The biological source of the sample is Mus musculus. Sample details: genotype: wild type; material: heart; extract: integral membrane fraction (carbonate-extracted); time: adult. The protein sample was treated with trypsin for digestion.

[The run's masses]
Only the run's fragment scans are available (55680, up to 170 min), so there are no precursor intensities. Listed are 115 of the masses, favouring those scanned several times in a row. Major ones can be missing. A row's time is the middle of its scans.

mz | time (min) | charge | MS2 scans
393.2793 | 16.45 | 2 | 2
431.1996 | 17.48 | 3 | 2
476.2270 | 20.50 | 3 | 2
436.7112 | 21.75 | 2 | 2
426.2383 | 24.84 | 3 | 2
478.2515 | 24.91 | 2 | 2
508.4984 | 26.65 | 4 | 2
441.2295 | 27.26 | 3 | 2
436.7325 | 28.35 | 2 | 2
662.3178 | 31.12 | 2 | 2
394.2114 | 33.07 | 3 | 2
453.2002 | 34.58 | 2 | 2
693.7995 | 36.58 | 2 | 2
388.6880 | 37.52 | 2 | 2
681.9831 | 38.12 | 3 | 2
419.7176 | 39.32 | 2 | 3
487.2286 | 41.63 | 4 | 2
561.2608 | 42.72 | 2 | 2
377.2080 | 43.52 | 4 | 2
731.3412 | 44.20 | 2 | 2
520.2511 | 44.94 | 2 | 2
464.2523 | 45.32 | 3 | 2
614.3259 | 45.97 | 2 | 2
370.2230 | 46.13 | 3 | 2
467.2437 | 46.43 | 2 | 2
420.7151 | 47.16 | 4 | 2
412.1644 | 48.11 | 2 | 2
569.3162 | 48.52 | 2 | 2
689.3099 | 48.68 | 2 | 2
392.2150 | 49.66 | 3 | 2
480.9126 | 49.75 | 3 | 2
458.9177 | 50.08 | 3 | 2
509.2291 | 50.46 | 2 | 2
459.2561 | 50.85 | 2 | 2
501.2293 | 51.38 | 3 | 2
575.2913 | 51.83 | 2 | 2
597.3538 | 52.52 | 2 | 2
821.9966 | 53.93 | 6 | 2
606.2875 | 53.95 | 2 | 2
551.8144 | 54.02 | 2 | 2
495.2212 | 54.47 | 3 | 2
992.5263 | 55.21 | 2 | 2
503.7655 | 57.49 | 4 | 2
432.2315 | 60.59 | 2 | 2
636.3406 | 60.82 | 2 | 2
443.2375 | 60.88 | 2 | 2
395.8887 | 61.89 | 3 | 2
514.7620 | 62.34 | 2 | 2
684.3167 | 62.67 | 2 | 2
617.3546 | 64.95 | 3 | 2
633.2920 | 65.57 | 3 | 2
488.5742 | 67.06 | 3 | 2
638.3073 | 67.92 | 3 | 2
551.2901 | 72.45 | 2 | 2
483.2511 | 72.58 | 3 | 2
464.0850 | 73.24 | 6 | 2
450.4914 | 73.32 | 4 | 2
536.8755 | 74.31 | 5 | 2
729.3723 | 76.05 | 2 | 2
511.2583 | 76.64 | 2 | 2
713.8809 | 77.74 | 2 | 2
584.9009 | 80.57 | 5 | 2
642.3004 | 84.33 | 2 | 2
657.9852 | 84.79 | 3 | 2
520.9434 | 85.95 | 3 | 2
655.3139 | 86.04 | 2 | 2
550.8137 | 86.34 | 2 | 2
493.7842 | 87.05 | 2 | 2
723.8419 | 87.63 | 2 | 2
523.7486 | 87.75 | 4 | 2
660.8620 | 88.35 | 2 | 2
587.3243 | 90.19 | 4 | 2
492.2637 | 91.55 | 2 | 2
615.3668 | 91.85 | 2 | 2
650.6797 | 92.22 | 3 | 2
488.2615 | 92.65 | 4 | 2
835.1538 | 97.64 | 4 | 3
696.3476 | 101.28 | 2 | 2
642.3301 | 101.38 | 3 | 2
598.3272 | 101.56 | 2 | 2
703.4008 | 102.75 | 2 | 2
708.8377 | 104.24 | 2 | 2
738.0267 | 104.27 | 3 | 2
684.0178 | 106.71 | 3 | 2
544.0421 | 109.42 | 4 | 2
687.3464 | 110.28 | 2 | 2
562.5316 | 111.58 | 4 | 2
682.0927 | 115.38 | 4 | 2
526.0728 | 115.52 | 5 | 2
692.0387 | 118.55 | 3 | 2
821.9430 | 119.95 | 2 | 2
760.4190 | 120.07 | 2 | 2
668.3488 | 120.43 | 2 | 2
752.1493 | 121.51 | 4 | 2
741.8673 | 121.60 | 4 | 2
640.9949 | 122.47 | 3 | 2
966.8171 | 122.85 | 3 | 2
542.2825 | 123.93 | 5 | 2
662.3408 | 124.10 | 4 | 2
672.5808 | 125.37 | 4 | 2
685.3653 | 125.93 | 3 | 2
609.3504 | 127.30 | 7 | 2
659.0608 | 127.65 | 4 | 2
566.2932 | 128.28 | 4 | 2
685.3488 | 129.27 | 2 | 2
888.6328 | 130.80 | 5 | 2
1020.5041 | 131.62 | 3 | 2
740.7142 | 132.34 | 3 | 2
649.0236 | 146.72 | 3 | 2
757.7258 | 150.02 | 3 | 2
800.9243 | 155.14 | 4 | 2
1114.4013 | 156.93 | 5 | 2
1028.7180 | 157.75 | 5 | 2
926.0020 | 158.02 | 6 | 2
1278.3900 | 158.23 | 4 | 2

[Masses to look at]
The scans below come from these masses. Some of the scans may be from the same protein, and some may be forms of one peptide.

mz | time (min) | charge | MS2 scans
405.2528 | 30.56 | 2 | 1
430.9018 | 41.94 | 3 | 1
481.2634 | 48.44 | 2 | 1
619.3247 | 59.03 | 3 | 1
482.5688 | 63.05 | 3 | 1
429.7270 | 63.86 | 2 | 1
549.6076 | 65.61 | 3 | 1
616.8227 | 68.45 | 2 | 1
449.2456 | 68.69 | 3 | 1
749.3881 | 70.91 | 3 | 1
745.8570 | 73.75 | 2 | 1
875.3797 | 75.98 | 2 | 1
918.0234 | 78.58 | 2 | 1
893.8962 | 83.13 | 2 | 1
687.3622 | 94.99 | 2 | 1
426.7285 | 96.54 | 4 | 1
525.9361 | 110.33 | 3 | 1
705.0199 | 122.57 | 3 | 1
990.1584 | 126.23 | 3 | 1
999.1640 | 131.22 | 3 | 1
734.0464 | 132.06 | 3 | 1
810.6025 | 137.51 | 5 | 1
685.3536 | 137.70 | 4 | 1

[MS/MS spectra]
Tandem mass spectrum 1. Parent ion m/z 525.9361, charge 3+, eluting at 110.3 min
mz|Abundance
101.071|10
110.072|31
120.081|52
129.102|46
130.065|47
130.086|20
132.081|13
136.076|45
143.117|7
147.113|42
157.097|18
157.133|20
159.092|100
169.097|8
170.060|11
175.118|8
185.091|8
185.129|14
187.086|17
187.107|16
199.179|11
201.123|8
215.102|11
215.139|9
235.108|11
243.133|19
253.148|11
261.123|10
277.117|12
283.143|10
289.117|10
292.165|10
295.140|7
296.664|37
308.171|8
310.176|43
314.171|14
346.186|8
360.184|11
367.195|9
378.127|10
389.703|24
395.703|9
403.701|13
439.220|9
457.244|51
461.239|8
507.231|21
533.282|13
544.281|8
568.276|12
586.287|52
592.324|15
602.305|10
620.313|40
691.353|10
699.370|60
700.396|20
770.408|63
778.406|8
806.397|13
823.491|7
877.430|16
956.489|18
Fragment ions:
147.113 → y1
310.176 → y2
457.244 → y3
586.287 → y4
699.370 → y5
770.408 → y6
956.489 → y7
185.091 → b2
507.231 → b5
620.313 → b6
806.397 → b7
403.701 → b7²⁺
877.430 → b8
439.220 → b8²⁺
129.102 → y1-H2O
130.086 → y1-NH3
292.165 → y2-H2O
568.276 → y4-H2O
295.140 → b3-H2O
602.305 → b6-H2O
157.097 → a2
157.133 → internal-AL-CO
185.129 → internal-AL
215.139 → internal-LE-CO
243.133 → internal-LE
277.117 → internal-EF
308.171 → internal-HGL
314.171 → internal-ALE
461.239 → internal-ALEF
533.282 → internal-PQHGL
101.071 → Imm-Q
110.072 → Imm-H
120.081 → Imm-F
136.076 → Imm-Y
159.092 → Imm-W
Match: SPQHGLWALEFYK (high, 99%)

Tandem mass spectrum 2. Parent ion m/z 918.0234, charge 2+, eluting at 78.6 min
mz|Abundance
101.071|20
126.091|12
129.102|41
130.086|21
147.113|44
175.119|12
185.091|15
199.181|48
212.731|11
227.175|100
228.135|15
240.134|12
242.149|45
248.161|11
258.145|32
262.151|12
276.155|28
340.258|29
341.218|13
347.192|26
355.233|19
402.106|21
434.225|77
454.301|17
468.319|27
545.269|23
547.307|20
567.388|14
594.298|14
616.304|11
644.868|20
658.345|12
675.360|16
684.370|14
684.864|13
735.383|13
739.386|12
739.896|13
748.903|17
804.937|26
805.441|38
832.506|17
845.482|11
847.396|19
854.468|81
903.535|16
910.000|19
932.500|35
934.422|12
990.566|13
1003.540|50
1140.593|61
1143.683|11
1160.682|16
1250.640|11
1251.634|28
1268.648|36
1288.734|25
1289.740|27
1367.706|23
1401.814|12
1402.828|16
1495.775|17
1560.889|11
Fragment ions: -
Match: unassigned

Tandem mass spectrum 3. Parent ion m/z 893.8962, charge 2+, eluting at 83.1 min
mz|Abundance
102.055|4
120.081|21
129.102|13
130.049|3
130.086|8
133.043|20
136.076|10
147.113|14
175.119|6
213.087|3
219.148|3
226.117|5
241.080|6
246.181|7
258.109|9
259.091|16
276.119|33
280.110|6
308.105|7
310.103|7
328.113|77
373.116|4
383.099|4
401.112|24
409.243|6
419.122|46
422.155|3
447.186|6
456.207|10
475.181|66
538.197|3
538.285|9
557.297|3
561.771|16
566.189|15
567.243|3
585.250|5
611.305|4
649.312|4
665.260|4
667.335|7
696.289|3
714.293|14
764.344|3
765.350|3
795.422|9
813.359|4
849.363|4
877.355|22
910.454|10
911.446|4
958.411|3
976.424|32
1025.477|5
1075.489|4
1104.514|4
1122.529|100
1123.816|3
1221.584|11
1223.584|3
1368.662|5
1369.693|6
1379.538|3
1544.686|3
Fragment ions:
147.113 → y1
246.181 → y2
409.243 → y3
538.285 → y4
667.335 → y5
795.422 → y6
910.454 → y7
1025.477 → y8
1122.529 → y9
561.771 → y9²⁺
1221.584 → y10
611.305 → y10²⁺
1368.662 → y11
130.049 → b1
259.091 → b2
419.122 → b3
566.189 → b4
665.260 → b5
129.102 → y1-H2O
130.086 → y1-NH3
649.312 → y5-H2O
1104.514 → y9-H2O
241.080 → b2-H2O
401.112 → b3-H2O
102.055 → a1
538.197 → a4
213.087 → internal-PD
280.110 → internal-C[+57.0215]F-CO
308.105 → internal-C[+57.0215]F
328.113 → internal-PDD
422.155 → internal-EEY
456.207 → internal-PDDK
585.250 → internal-PDDKE
714.293 → internal-PDDKEE
120.081 → Imm-F
133.043 → Imm-C(cam)
136.076 → Imm-Y
Match: [+27.9949]-TEC[+57.0215]FVPDDKEEYVK (fairly high, 85%)

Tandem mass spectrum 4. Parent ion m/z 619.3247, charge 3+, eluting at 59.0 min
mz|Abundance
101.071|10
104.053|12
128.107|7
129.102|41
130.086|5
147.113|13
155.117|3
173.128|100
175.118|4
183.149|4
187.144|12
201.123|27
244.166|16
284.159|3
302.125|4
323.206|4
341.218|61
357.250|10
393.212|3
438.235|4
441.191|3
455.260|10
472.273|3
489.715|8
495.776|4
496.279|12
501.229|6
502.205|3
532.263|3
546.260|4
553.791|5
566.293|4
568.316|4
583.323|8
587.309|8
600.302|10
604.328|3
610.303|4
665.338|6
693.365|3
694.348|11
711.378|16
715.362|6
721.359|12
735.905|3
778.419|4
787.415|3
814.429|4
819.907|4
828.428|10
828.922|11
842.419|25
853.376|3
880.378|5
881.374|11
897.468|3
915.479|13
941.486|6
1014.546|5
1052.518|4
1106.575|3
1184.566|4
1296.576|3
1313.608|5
Fragment ions:
147.113 → y1
244.166 → y2
341.218 → y3
455.260 → y4
583.323 → y5
711.378 → y6
842.419 → y7
941.486 → y8
1184.566 → y10
1313.608 → y11
721.359 → y12²⁺
828.428 → y14²⁺
201.123 → b2
787.415 → b7
915.479 → b8
1014.546 → b9
129.102 → y1-H2O
130.086 → y1-NH3
323.206 → y3-H2O
438.235 → y4-NH3
566.293 → y5-NH3
694.348 → y6-NH3
1052.518 → y9-NH3
819.907 → y14-NH3²⁺
284.159 → b3-H2O
897.468 → b8-H2O
173.128 → a2
472.273 → internal-TIKE
501.229 → internal-KEDQ
502.205 → internal-MQQN
101.071 → Imm-Q
104.053 → Imm-M
Match: TVTIKEDQVMQQNPPK (high, 99%)

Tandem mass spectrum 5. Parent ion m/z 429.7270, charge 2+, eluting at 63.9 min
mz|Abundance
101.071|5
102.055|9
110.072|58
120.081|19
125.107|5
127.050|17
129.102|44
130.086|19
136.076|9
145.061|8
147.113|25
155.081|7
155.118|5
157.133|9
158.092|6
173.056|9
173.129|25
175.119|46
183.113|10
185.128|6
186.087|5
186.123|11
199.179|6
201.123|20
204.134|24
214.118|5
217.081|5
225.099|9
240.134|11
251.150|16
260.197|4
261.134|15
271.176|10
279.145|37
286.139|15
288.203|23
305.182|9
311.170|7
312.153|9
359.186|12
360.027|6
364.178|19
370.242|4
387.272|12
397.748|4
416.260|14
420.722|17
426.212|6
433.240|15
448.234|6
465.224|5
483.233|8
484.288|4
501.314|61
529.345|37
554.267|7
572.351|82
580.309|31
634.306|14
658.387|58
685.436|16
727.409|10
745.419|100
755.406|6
Fragment ions:
147.113 → y1
204.134 → y2
305.182 → y3
433.240 → y5
580.309 → y6
359.186 → y7²⁺
279.145 → b2
426.212 → b3
483.233 → b4
554.267 → b5
129.102 → y1-H2O
130.086 → y1-NH3
186.123 → y2-H2O
261.134 → b2-H2O
465.224 → b4-H2O
251.150 → a2
420.722 → prec-H2O²⁺
110.072 → Imm-H
120.081 → Imm-F
Match: [+27.9949]-IHFGATGK (fairly high, 90%)

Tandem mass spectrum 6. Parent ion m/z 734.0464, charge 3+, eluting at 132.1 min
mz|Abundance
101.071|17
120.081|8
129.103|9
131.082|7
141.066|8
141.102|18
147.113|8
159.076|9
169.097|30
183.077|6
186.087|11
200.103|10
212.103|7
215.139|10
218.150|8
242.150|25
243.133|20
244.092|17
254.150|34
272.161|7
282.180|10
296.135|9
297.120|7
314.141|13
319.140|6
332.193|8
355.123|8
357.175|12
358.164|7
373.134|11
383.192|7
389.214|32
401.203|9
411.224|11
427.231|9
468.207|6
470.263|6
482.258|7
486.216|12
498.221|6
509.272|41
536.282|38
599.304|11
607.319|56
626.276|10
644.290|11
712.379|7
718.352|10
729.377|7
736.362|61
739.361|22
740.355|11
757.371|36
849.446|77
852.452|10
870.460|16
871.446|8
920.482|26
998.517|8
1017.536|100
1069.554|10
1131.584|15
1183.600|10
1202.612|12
Fragment ions:
147.113 → y1
218.150 → y2
332.193 → y3
389.214 → y4
536.282 → y5
607.319 → y6
736.362 → y7
849.446 → y8
920.482 → y9
1017.536 → y10
509.272 → y10²⁺
1131.584 → y11
1202.612 → y12
159.076 → b2
272.161 → b3
401.203 → b4
644.290 → b6
757.371 → b7
870.460 → b8
998.517 → b9
1069.554 → b10
1183.600 → b11
129.103 → y1-H2O
718.352 → y7-H2O
141.066 → b2-H2O
254.150 → b3-H2O
383.192 → b4-H2O
498.221 → b5-H2O
626.276 → b6-H2O
739.361 → b7-H2O
852.452 → b8-H2O
131.082 → a2
729.377 → a7
141.102 → internal-PA-CO
169.097 → internal-PA
186.087 → internal-AN
200.103 → internal-QA
212.103 → internal-NP
215.139 → internal-TL
242.150 → internal-QI
243.133 → internal-LE
244.092 → internal-DQ
282.180 → internal-PAL
319.140 → internal-FGN
355.123 → internal-EDQ-H2O
357.175 → internal-DQI
373.134 → internal-EDQ
411.224 → internal-PALE
427.231 → internal-IQAN
470.263 → internal-DQII
482.258 → internal-PALEA
486.216 → internal-LEDQ
101.071 → Imm-Q
120.081 → Imm-F
Match: GTLEDQIIQANPALEAFGNAK (high, 99%)

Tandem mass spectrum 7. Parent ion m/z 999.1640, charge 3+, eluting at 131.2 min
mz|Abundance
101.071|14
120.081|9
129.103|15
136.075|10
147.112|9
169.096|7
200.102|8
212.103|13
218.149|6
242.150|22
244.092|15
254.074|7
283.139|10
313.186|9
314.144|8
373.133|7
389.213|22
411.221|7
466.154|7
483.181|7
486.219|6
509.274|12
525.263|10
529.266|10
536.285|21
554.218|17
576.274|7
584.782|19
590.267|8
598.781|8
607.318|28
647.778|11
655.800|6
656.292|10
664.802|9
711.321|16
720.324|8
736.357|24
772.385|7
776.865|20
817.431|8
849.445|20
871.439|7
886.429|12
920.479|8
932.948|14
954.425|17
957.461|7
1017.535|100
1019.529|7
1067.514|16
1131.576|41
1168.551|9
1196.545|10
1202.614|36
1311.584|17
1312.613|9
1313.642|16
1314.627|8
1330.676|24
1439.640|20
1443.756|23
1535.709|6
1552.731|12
Fragment ions:
147.112 → y1
218.149 → y2
389.213 → y4
536.285 → y5
607.318 → y6
736.357 → y7
849.445 → y8
920.479 → y9
1017.535 → y10
509.274 → y10²⁺
1131.576 → y11
1202.614 → y12
1330.676 → y13
1443.756 → y14
483.181 → b4
554.218 → b5
954.425 → b9
1067.514 → b10
1196.545 → b11
598.781 → b11²⁺
1311.584 → b12
656.292 → b12²⁺
1439.640 → b13
720.324 → b13²⁺
1552.731 → b14
776.865 → b14²⁺
932.948 → b17²⁺
129.103 → y1-H2O
1313.642 → y13-NH3
254.074 → b2-H2O
466.154 → b4-NH3
525.263 → b10-H2O²⁺
590.267 → b11-NH3²⁺
647.778 → b12-NH3²⁺
711.321 → b13-H2O²⁺
1535.709 → b14-NH3
244.092 → a2
1168.551 → a11
169.096 → internal-PA
200.102 → internal-QA
212.103 → internal-NP
242.150 → internal-QI
283.139 → internal-PNA
313.186 → internal-IQA
314.144 → internal-QAN
373.133 → internal-EDQ
411.221 → internal-PALE
486.219 → internal-LEDQ
101.071 → Imm-Q
120.081 → Imm-F
Match: [+27.9949]-ENPNANKGTLEDQIIQANPALEAFGNAK (very low, 30%)

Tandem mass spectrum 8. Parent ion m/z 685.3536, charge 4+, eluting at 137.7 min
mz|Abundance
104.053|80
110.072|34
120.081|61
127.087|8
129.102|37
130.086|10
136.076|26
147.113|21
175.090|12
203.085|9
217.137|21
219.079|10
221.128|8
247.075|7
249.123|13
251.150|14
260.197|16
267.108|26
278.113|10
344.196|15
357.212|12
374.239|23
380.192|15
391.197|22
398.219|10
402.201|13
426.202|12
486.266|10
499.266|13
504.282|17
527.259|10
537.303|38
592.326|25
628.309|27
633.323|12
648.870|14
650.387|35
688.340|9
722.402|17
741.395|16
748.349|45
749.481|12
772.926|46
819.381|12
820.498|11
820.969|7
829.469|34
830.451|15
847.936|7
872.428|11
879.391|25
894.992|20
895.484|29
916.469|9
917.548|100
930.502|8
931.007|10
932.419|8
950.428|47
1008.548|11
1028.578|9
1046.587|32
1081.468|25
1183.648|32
Fragment ions:
147.113 → y1
260.197 → y2
374.239 → y3
537.303 → y4
650.387 → y5
820.498 → y7
917.548 → y8
1046.587 → y9
1183.648 → y10
592.326 → y10²⁺
648.870 → y11²⁺
722.402 → y12²⁺
772.926 → y13²⁺
829.469 → y14²⁺
894.992 → y15²⁺
930.502 → y16²⁺
391.197 → b3
504.282 → b4
633.323 → b5
748.349 → b6
879.391 → b7
950.428 → b8
1081.468 → b9
129.102 → y1-H2O
130.086 → y1-NH3
357.212 → y3-NH3
1028.578 → y9-H2O
486.266 → b4-H2O
932.419 → b8-H2O
175.090 → internal-MA-CO
203.085 → internal-MA
219.079 → internal-DM-CO
221.128 → internal-TF-CO
247.075 → internal-DM
249.123 → internal-TF
251.150 → internal-LH
267.108 → internal-HE
278.113 → internal-YN
380.192 → internal-LHE
398.219 → internal-FLH
499.266 → internal-TFLH
527.259 → internal-FLHE
104.053 → Imm-M
110.072 → Imm-H
120.081 → Imm-F
136.076 → Imm-Y
931.007 → y16²⁺ iso1
Match: FDKIEDMAMLTFLHEPAVLYNLK (high, 99%)

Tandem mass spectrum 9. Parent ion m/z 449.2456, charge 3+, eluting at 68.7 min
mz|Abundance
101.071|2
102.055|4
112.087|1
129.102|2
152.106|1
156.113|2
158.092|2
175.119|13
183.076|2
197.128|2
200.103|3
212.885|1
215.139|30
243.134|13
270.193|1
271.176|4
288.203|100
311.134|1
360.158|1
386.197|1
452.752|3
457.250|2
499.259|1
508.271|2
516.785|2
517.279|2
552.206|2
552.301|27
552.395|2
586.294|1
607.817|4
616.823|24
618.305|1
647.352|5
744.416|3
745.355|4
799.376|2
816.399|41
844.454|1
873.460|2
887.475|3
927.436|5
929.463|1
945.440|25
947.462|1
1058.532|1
Fragment ions:
175.119 → y1
288.203 → y2
647.352 → y5
452.752 → y7²⁺
516.785 → y8²⁺
552.301 → y9²⁺
616.823 → y10²⁺
243.134 → b2
1058.532 → b9
158.092 → y1-NH3
270.193 → y2-H2O
271.176 → y2-NH3
887.475 → y7-NH3
508.271 → y8-NH3²⁺
607.817 → y10-H2O²⁺
215.139 → a2
200.103 → internal-AQ
360.158 → internal-PFD
457.250 → internal-AQTR
101.071 → Imm-Q
102.055 → Imm-E
112.087 → Imm-R-NH3
Match: LEAQTRPFDIR (high, 99%)

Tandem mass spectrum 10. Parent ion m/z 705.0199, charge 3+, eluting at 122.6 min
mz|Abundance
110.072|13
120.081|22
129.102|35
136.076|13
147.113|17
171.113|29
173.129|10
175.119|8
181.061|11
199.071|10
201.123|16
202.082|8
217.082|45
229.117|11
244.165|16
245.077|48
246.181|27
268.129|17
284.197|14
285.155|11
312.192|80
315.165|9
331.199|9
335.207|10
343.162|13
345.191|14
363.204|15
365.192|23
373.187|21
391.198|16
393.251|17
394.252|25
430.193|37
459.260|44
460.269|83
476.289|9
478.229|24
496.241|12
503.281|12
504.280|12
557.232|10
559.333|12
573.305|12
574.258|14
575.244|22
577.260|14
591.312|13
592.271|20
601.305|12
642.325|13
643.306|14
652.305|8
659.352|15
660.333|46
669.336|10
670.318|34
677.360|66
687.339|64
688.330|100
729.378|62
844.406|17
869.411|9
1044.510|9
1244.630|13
Fragment ions:
147.113 → y1
244.165 → y2
331.199 → y3
503.281 → y5
729.378 → y7
365.192 → y7²⁺
844.406 → y8
1044.510 → y10
1244.630 → y12
245.077 → b2
869.411 → b8
129.102 → y1-H2O
217.082 → a2
110.072 → Imm-H
120.081 → Imm-F
Match: DEAGLFHVSLSLDPETASPK (fairly high, 90%)

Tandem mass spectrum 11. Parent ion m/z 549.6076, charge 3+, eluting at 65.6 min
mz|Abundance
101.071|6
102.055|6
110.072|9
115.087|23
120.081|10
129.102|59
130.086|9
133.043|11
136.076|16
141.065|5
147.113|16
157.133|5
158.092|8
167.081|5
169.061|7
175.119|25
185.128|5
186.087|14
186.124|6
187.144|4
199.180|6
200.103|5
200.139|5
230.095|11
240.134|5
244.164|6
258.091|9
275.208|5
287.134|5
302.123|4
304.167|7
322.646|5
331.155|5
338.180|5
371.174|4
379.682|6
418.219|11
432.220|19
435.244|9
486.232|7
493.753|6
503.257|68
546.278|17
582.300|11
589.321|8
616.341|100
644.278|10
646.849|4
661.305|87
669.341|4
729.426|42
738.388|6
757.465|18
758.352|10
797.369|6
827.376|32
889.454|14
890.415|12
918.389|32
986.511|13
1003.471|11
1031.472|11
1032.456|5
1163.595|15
Fragment ions:
175.119 → y1
432.220 → y3
503.257 → y4
616.341 → y5
729.426 → y6
889.454 → y7
986.511 → y8
493.753 → y8²⁺
418.219 → b3
546.278 → b4
661.305 → b5
331.155 → b5²⁺
758.352 → b6
379.682 → b6²⁺
918.389 → b7
1031.472 → b8
158.092 → y1-NH3
287.134 → y2-NH3
486.232 → y4-NH3
644.278 → b5-NH3
322.646 → b5-NH3²⁺
1003.471 → a8
157.133 → internal-LA-CO
185.128 → internal-LA
200.103 → internal-AQ
230.095 → internal-PC[+57.0215]-CO
258.091 → internal-PC[+57.0215]
371.174 → internal-PC[+57.0215]I
101.071 → Imm-Q
102.055 → Imm-E
120.081 → Imm-F
133.043 → Imm-C(cam)
Match: RFNQDPC[+57.0215]ILAQER (high, 99%)

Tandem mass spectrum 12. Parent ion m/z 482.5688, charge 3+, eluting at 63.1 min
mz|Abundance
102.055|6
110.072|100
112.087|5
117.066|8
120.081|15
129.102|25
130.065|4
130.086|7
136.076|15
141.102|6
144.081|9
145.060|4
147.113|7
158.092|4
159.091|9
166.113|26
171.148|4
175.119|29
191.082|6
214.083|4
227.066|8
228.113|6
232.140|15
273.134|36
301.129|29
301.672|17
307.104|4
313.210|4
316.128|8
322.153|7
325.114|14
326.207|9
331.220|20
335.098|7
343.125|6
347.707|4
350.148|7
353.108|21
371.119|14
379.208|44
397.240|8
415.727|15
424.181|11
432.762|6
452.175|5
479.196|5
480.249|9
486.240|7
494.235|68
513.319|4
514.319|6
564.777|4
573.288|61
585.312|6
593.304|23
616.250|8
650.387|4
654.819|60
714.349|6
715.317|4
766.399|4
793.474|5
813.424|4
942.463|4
Fragment ions:
175.119 → y1
331.220 → y2
166.113 → y2²⁺
301.672 → y5²⁺
415.727 → y7²⁺
480.249 → y8²⁺
573.288 → y9²⁺
654.819 → y10²⁺
301.129 → b2
616.250 → b4
715.317 → b5
158.092 → y1-NH3
313.210 → y2-H2O
486.240 → y4-NH3
585.312 → y5-NH3
714.349 → y6-NH3
813.424 → y7-NH3
942.463 → y8-NH3
564.777 → y9-NH3²⁺
273.134 → a2
316.128 → internal-WE
322.153 → internal-YW-CO
350.148 → internal-YW
102.055 → Imm-E
110.072 → Imm-H
112.087 → Imm-R-NH3
136.076 → Imm-Y
159.091 → Imm-W
Match: HYWEVEVGDRR (high, 99%)

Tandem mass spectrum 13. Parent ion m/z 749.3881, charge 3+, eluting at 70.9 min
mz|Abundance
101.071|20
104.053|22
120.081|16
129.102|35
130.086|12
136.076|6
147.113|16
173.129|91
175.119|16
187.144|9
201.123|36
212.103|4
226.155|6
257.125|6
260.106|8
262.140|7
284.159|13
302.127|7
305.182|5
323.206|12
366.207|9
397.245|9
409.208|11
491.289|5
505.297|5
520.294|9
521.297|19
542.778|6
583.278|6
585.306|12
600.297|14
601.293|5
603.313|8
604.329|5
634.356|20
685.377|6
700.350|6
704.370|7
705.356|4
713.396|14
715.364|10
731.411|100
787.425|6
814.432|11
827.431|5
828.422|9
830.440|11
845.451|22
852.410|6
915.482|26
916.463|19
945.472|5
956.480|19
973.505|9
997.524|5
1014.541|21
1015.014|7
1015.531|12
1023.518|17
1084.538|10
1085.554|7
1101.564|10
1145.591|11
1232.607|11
Relative to scan 4, the neutral mass is about 390.19 Da heavier. Shared peaks include that scan's b2, b7, b8, b9 and y1. Shifted by that mass: that scan's y2 to 634.356 (y5 here), y3 to 731.411 (y6 here), y4 to 845.451 (y7 here), y5 to 973.505 (y8 here), y6 to 1101.564 (y9 here).
Fragment ions:
147.113 → y1
262.140 → y2
409.208 → y3
634.356 → y5
731.411 → y6
366.207 → y6²⁺
845.451 → y7
973.505 → y8
1101.564 → y9
1232.607 → y10
852.410 → y14²⁺
916.463 → y15²⁺
1023.518 → y17²⁺
201.123 → b2
787.425 → b7
915.482 → b8
1014.541 → b9
1145.591 → b10
129.102 → y1-H2O
130.086 → y1-NH3
713.396 → y6-H2O
827.431 → y7-H2O
828.422 → y7-NH3
956.480 → y8-NH3
1084.538 → y9-NH3
542.778 → y9-NH3²⁺
1015.014 → y17-NH3²⁺
284.159 → b3-H2O
397.245 → b4-H2O
997.524 → b9-NH3
173.129 → a2
212.103 → internal-NP
226.155 → internal-PK
257.125 → internal-QQ
260.106 → internal-MQ
323.206 → internal-PPK
585.306 → internal-PPKFD
101.071 → Imm-Q
104.053 → Imm-M
120.081 → Imm-F
Match: TVTIKEDQVMQQNPPKFDK (high, 99%)

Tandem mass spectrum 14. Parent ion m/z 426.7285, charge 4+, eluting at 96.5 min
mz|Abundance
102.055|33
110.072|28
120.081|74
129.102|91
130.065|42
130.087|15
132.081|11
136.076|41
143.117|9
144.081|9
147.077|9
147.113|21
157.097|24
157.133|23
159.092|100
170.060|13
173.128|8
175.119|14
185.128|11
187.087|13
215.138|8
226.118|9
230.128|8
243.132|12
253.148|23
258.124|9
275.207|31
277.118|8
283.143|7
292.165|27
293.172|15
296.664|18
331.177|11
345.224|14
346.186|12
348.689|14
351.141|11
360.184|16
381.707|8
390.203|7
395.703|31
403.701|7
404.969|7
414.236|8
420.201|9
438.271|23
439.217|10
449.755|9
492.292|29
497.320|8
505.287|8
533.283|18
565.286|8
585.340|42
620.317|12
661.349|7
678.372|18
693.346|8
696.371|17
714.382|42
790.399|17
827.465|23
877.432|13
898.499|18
Relative to scan 1, the neutral mass is about 128.10 Da heavier. Shared peaks include scan 1's b6, b7²⁺, b8, b8²⁺ and y1. Moved by the same mass: scan 1's y2 to 438.271 (y3 here), y3 to 585.340 (y4 here), y4 to 714.382 (y5 here), y5 to 827.465 (y6 here), y6 to 898.499 (y7 here).
Fragment ions:
147.113 → y1
275.207 → y2
438.271 → y3
585.340 → y4
293.172 → y4²⁺
714.382 → y5
827.465 → y6
414.236 → y6²⁺
898.499 → y7
449.755 → y7²⁺
696.371 → y11²⁺
404.969 → y13⁴⁺
620.317 → b6
403.701 → b7²⁺
877.432 → b8
439.217 → b8²⁺
129.102 → y1-H2O
130.087 → y1-NH3
348.689 → y5-H2O²⁺
157.097 → a2
157.133 → internal-AL-CO
185.128 → internal-AL
215.138 → internal-LE-CO
226.118 → internal-PQ
230.128 → internal-WA-CO
243.132 → internal-LE
258.124 → internal-WA
277.118 → internal-EF
292.165 → internal-YK
390.203 → internal-LEF
420.201 → internal-PQHG
533.283 → internal-PQHGL
102.055 → Imm-E
110.072 → Imm-H
120.081 → Imm-F
136.076 → Imm-Y
159.092 → Imm-W
Match: SPQHGLWALEFYKK (high, 99%)

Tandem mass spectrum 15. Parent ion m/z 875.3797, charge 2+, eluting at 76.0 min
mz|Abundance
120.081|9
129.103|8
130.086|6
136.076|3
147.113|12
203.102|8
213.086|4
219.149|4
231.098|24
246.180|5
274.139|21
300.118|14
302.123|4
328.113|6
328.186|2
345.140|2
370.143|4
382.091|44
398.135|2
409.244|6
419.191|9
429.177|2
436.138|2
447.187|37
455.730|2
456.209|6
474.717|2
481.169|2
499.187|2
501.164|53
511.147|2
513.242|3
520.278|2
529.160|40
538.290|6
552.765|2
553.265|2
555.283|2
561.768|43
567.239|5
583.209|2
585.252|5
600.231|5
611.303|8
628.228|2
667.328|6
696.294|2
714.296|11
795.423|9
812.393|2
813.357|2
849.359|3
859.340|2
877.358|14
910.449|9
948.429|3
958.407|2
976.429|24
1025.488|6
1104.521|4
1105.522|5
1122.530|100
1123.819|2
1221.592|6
Compared with scan 3, this peptide measures about 37.03 Da lighter. The peaks in common include scan 3's y4, y5, y6, y7, y9, y9²⁺, y10 and y10²⁺. Moved by the same mass: that scan's b3 to 382.091, b4 to 529.160, b5 to 628.228.
Fragment ions:
147.113 → y1
246.180 → y2
409.244 → y3
538.290 → y4
667.328 → y5
795.423 → y6
910.449 → y7
455.730 → y7²⁺
513.242 → y8²⁺
1122.530 → y9
561.768 → y9²⁺
1221.592 → y10
611.303 → y10²⁺
231.098 → b2
382.091 → b3
529.160 → b4
628.228 → b5
129.103 → y1-H2O
130.086 → y1-NH3
520.278 → y4-H2O
1104.521 → y9-H2O
552.765 → y9-H2O²⁺
213.086 → b2-H2O
511.147 → b4-H2O
203.102 → a2
501.164 → a4
600.231 → a5
328.113 → internal-PDD
398.135 → internal-C[+47.9847]FV
456.209 → internal-PDDK
585.252 → internal-PDDKE
714.296 → internal-PDDKEE
120.081 → Imm-F
136.076 → Imm-Y
553.265 → y9-H2O²⁺ iso1
1105.522 → y9-H2O iso1
Match: TEC[+47.9847]FVPDDKEEYVK (fairly high, 90%)

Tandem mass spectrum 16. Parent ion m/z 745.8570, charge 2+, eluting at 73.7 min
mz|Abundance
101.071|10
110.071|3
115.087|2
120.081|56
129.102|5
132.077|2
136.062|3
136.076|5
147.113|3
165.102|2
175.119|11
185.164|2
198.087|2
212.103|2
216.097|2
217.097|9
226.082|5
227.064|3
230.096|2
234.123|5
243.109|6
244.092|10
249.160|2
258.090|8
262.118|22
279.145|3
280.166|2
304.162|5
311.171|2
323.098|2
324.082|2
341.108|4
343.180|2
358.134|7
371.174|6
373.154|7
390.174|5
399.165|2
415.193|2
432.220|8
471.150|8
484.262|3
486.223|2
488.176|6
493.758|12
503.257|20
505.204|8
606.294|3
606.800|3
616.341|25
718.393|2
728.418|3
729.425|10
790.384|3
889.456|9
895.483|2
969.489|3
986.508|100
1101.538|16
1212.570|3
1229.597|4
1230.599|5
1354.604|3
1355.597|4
Relative to scan 11, this peptide measures about 156.10 Da lighter. Recurring here: that scan's y1, y3, y4, y5, y6, y7, y8 and y8²⁺. Shifted by that mass: scan 11's b3 to 262.118 (b2 here), b4 to 390.174 (b3 here), b5 to 505.204 (b4 here).
Fragment ions:
175.119 → y1
304.162 → y2
432.220 → y3
503.257 → y4
616.341 → y5
729.425 → y6
889.456 → y7
986.508 → y8
493.758 → y8²⁺
1101.538 → y9
1229.597 → y10
262.118 → b2
390.174 → b3
505.204 → b4
415.193 → y3-NH3
969.489 → y8-NH3
1212.570 → y10-NH3
606.294 → y10-H2O²⁺
373.154 → b3-NH3
488.176 → b4-NH3
234.123 → a2
216.097 → internal-QD-CO
230.096 → internal-PC[+57.0215]-CO
243.109 → internal-NQ
244.092 → internal-QD
258.090 → internal-PC[+57.0215]
358.134 → internal-NQD
371.174 → internal-PC[+57.0215]I
484.262 → internal-PC[+57.0215]IL
101.071 → Imm-Q
120.081 → Imm-F
606.800 → y10-H2O²⁺ iso1
1230.599 → y10 iso1
Match: FNQDPC[+57.0215]ILAQER (high, 99%)

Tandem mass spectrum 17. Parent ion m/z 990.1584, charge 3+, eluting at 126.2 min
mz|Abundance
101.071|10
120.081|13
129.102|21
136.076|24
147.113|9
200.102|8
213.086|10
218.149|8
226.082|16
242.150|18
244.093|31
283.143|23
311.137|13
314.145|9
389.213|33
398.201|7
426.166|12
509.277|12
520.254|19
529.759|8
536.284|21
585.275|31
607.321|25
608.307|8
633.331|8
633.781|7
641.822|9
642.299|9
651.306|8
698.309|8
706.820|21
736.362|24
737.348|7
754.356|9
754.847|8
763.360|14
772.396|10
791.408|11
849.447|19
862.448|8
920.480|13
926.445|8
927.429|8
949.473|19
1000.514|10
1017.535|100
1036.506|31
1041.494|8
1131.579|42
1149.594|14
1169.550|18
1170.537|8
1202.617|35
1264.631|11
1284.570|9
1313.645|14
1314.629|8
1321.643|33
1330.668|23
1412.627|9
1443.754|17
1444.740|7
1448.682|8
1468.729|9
Fragment ions:
147.113 → y1
218.149 → y2
389.213 → y4
536.284 → y5
607.321 → y6
736.362 → y7
849.447 → y8
920.480 → y9
1017.535 → y10
509.277 → y10²⁺
1131.579 → y11
1202.617 → y12
1330.668 → y13
1443.754 → y14
244.093 → b2
1169.550 → b11
585.275 → b11²⁺
1284.570 → b12
1412.627 → b13
706.820 → b13²⁺
763.360 → b14²⁺
129.102 → y1-H2O
1000.514 → y10-NH3
1313.645 → y13-NH3
226.082 → b2-H2O
633.781 → b12-H2O²⁺
698.309 → b13-NH3²⁺
754.356 → b14-H2O²⁺
754.847 → b14-NH3²⁺
200.102 → internal-QA
242.150 → internal-QI
314.145 → internal-QAN
101.071 → Imm-Q
120.081 → Imm-F
Match: ENPNAN[+0.9840]KGTLEDQIIQANPALEAFGNAK (low, 50%) or ENPN[+0.9840]ANKGTLEDQIIQANPALEAFGNAK (low, 45%)
The doubt is over which residue is modified.

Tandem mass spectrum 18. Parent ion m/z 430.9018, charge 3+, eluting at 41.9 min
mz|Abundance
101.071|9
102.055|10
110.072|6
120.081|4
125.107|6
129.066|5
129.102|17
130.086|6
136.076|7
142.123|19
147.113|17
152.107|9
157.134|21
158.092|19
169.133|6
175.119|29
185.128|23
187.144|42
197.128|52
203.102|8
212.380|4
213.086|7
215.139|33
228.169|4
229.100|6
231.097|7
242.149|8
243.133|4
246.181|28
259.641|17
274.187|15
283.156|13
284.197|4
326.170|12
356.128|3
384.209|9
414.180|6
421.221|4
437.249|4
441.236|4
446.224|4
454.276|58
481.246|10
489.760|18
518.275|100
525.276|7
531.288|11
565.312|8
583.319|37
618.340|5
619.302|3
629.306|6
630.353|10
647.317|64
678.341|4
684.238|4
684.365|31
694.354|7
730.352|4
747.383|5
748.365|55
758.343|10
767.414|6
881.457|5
Fragment ions:
175.119 → y1
274.187 → y2
531.288 → y4
630.353 → y5
767.414 → y6
384.209 → y6²⁺
881.457 → y7
441.236 → y7²⁺
489.760 → y8²⁺
525.276 → y9²⁺
129.066 → b2
242.149 → b3
158.092 → y1-NH3
481.246 → y8-NH3²⁺
101.071 → a2
102.055 → Imm-E
110.072 → Imm-H
Match: GALAPNHVQEVR (high, 99%)

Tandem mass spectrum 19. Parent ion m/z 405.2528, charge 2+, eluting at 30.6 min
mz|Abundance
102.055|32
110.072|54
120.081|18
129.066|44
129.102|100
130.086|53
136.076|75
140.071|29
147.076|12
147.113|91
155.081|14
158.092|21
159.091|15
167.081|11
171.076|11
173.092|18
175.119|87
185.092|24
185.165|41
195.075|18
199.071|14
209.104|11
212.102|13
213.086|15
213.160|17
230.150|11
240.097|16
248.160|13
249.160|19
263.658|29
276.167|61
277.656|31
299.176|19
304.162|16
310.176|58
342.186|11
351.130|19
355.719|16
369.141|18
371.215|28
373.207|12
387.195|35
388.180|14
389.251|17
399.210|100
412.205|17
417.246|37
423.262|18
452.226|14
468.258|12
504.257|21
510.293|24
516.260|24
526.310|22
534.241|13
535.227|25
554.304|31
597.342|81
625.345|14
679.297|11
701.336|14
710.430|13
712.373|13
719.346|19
Fragment ions:
175.119 → y1
389.251 → y3
526.310 → y4
263.658 → y4²⁺
597.342 → y5
299.176 → y5²⁺
710.430 → y6
355.719 → y6²⁺
213.160 → b2
158.092 → y1-NH3
185.165 → a2
110.072 → Imm-H
Match: VLAHTLR (fairly high, 95%)
Apparently also in the isolation window: RGGAGPGGTGGGWK, charge 3, m/z 405.54; its peaks: y1 147.113, b4 342.186, b5 399.210, y5 504.257, y8 719.346

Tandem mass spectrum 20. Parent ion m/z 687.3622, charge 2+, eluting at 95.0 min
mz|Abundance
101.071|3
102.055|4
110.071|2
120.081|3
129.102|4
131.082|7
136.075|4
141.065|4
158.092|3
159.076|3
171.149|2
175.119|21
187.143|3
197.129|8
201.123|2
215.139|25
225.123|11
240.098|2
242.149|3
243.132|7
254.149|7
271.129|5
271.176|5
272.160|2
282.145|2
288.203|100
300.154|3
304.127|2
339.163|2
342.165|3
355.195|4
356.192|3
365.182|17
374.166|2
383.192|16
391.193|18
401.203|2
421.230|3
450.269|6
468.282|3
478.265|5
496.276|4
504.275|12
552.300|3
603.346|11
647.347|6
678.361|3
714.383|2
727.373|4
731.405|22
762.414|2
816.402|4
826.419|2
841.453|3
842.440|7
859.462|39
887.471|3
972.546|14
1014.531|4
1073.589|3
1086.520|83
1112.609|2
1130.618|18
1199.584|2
Against scan 9, this peptide measures about 27.99 Da heavier. The peaks in common include that scan's y1, y2, y5 and y9²⁺. Moved by the same mass: that scan's b2 to 271.129, b9 to 1086.520.
Fragment ions:
175.119 → y1
288.203 → y2
647.347 → y5
552.300 → y9²⁺
271.129 → b2
342.165 → b3
727.373 → b6
1086.520 → b9
158.092 → y1-NH3
271.176 → y2-NH3
887.471 → y7-NH3
243.132 → a2
678.361 → prec-H2O²⁺
101.071 → Imm-Q
102.055 → Imm-E
120.081 → Imm-F
Match: [+27.9949]-LEAQTRPFDIR (fairly high, 90%)

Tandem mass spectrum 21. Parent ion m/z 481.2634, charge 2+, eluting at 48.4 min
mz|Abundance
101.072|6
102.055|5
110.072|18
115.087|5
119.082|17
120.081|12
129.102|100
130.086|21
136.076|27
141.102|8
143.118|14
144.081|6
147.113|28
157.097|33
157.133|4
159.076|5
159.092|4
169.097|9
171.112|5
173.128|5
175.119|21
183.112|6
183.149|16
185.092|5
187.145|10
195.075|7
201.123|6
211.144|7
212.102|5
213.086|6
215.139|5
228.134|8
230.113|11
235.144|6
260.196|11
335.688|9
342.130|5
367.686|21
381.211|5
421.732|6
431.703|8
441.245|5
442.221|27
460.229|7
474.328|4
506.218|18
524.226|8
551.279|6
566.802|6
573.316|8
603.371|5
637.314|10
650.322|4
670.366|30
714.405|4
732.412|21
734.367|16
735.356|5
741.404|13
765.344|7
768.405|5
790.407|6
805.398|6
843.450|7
Fragment ions:
147.113 → y1
260.196 → y2
474.328 → y4
603.371 → y5
732.412 → y6
230.113 → b2
129.102 → y1-H2O
130.086 → y1-NH3
714.405 → y6-H2O
843.450 → y7-NH3
421.732 → y7-H2O²⁺
212.102 → b2-H2O
213.086 → b2-NH3
342.130 → b3-NH3
101.072 → Imm-Q
102.055 → Imm-E
Match: TQEETLLK (high, 99%)

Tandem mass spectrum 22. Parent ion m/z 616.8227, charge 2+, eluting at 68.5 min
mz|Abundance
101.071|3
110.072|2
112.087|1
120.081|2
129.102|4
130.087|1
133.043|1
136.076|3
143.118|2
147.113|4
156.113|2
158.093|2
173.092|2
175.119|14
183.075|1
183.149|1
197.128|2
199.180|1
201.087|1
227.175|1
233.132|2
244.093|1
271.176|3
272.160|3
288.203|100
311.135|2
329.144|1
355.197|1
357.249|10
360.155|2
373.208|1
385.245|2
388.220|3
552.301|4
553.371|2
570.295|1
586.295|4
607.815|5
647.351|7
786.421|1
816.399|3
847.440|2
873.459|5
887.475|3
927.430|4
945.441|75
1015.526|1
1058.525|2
Against scan 9, this peptide measures about 113.08 Da lighter. The peaks in common include that scan's y1, y2, y5 and y9²⁺. Moved by the same mass: scan 9's b9 to 945.441 (b8 here).
Fragment ions:
175.119 → y1
288.203 → y2
647.351 → y5
552.301 → y9²⁺
201.087 → b2
329.144 → b3
586.295 → b5
945.441 → b8
1058.525 → b9
158.093 → y1-NH3
271.176 → y2-NH3
786.421 → y6-NH3
887.475 → y7-NH3
1015.526 → y8-NH3
183.075 → b2-H2O
311.135 → b3-H2O
927.430 → b8-H2O
173.092 → a2
607.815 → prec-H2O²⁺
360.155 → internal-PFD
101.071 → Imm-Q
112.087 → Imm-R-NH3
120.081 → Imm-F
Match: EAQTRPFDIR (high, 99%)

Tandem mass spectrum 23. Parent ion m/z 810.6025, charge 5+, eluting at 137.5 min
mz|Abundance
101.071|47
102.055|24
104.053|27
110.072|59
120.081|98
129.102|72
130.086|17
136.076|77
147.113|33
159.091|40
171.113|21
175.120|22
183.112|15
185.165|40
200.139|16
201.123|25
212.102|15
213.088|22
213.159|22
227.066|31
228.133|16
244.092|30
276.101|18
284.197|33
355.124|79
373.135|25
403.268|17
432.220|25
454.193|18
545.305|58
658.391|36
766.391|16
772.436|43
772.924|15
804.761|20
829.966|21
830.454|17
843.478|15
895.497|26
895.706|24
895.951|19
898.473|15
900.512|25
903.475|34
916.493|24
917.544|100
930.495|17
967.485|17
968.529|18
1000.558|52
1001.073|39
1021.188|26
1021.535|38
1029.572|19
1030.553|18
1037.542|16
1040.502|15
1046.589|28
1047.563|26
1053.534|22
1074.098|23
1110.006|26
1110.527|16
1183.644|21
Fragment ions:
147.113 → y1
917.544 → y8
1046.589 → y9
1183.644 → y10
772.924 → y13²⁺
930.495 → y16²⁺
1053.534 → y18²⁺
373.135 → b3
129.102 → y1-H2O
130.086 → y1-NH3
900.512 → y8-NH3
1029.572 → y9-NH3
227.066 → b2-H2O
355.124 → b3-H2O
454.193 → b4-H2O
102.055 → a1
284.197 → internal-AVL
101.071 → Imm-Q
104.053 → Imm-M
110.072 → Imm-H
120.081 → Imm-F
136.076 → Imm-Y
Match: EDQVM[+15.9949]QQNPPKFDKIEDMAMLTFLHEPAVLYNLK (low, 45%) or EDQVMQQNPPKFDKIEDM[+15.9949]AMLTFLHEPAVLYNLK (very low, 10%)
The doubt is over which residue is modified.

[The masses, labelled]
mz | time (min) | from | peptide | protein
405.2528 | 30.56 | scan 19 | VLAHTLR | Lsmem2
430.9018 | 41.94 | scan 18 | GALAPNHVQEVR | Lsmem2
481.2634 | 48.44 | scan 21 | TQEETLLK | Lsmem2
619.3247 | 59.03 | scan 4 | TVTIKEDQVMQQNPPK | Myh6
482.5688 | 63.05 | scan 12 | HYWEVEVGDRR | Btnl10
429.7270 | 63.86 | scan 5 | [+27.9949]-IHFGATGK | Myh6 (or a close relative)
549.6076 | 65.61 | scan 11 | RFNQDPC[+57.0215]ILAQER | Btnl10
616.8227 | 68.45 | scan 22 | EAQTRPFDIR | Myh6
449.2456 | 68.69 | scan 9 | LEAQTRPFDIR | Myh6
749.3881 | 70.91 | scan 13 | TVTIKEDQVMQQNPPKFDK | Myh6
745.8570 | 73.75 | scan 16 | FNQDPC[+57.0215]ILAQER | Btnl10
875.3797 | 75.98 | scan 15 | TEC[+47.9847]FVPDDKEEYVK | Myh6
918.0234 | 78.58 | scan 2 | unknown | -
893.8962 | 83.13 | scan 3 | [+27.9949]-TEC[+57.0215]FVPDDKEEYVK | Myh6
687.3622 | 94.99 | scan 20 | [+27.9949]-LEAQTRPFDIR | Myh6
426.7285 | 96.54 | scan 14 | SPQHGLWALEFYKK | Btnl10
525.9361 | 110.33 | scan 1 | SPQHGLWALEFYK | Btnl10
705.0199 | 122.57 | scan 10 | DEAGLFHVSLSLDPETASPK | Btnl10
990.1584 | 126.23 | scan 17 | ENPNAN[+0.9840]KGTLEDQIIQANPALEAFGNAK (site uncertain) | Myh6
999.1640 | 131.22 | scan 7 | [+27.9949]-ENPNANKGTLEDQIIQANPALEAFGNAK (only a guess) | Myh6, if the peptide is right
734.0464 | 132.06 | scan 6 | GTLEDQIIQANPALEAFGNAK | Myh6 (or a close relative)
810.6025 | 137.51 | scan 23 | EDQVM[+15.9949]QQNPPKFDKIEDMAMLTFLHEPAVLYNLK (only a guess) | Myh6 (or a close relative), if the peptide is right
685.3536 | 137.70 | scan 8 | FDKIEDMAMLTFLHEPAVLYNLK | Myh6 (or a close relative)

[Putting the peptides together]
- Scans 1, 10, 11, 12, 14 and 16: 6 peptides of Isoform 2 of Butyrophilin-like protein 10 (Btnl10, Q9JK39-2). These scans cover residues 294-313, 338-350, 356-366 and 386-399 of its 492 residues.
- Scans 3, 4, 5, 6, 8, 9, 13, 15, 17, 20 and 22: 9 peptides of Myosin-6 (Myh6, Q02566). These scans cover residues 24-48, 68-106, 208-235 and 251-258 of its 1938 residues. 3 of the peptides could also come from a close relative. Scans 7 and 23 may belong here too.
- Scans 18, 19 and 21: 3 peptides of Leucine-rich single-pass membrane protein 2 (Lsmem2, A0A571BE98). These scans cover residues 20-31 and 115-129 of its 150 residues.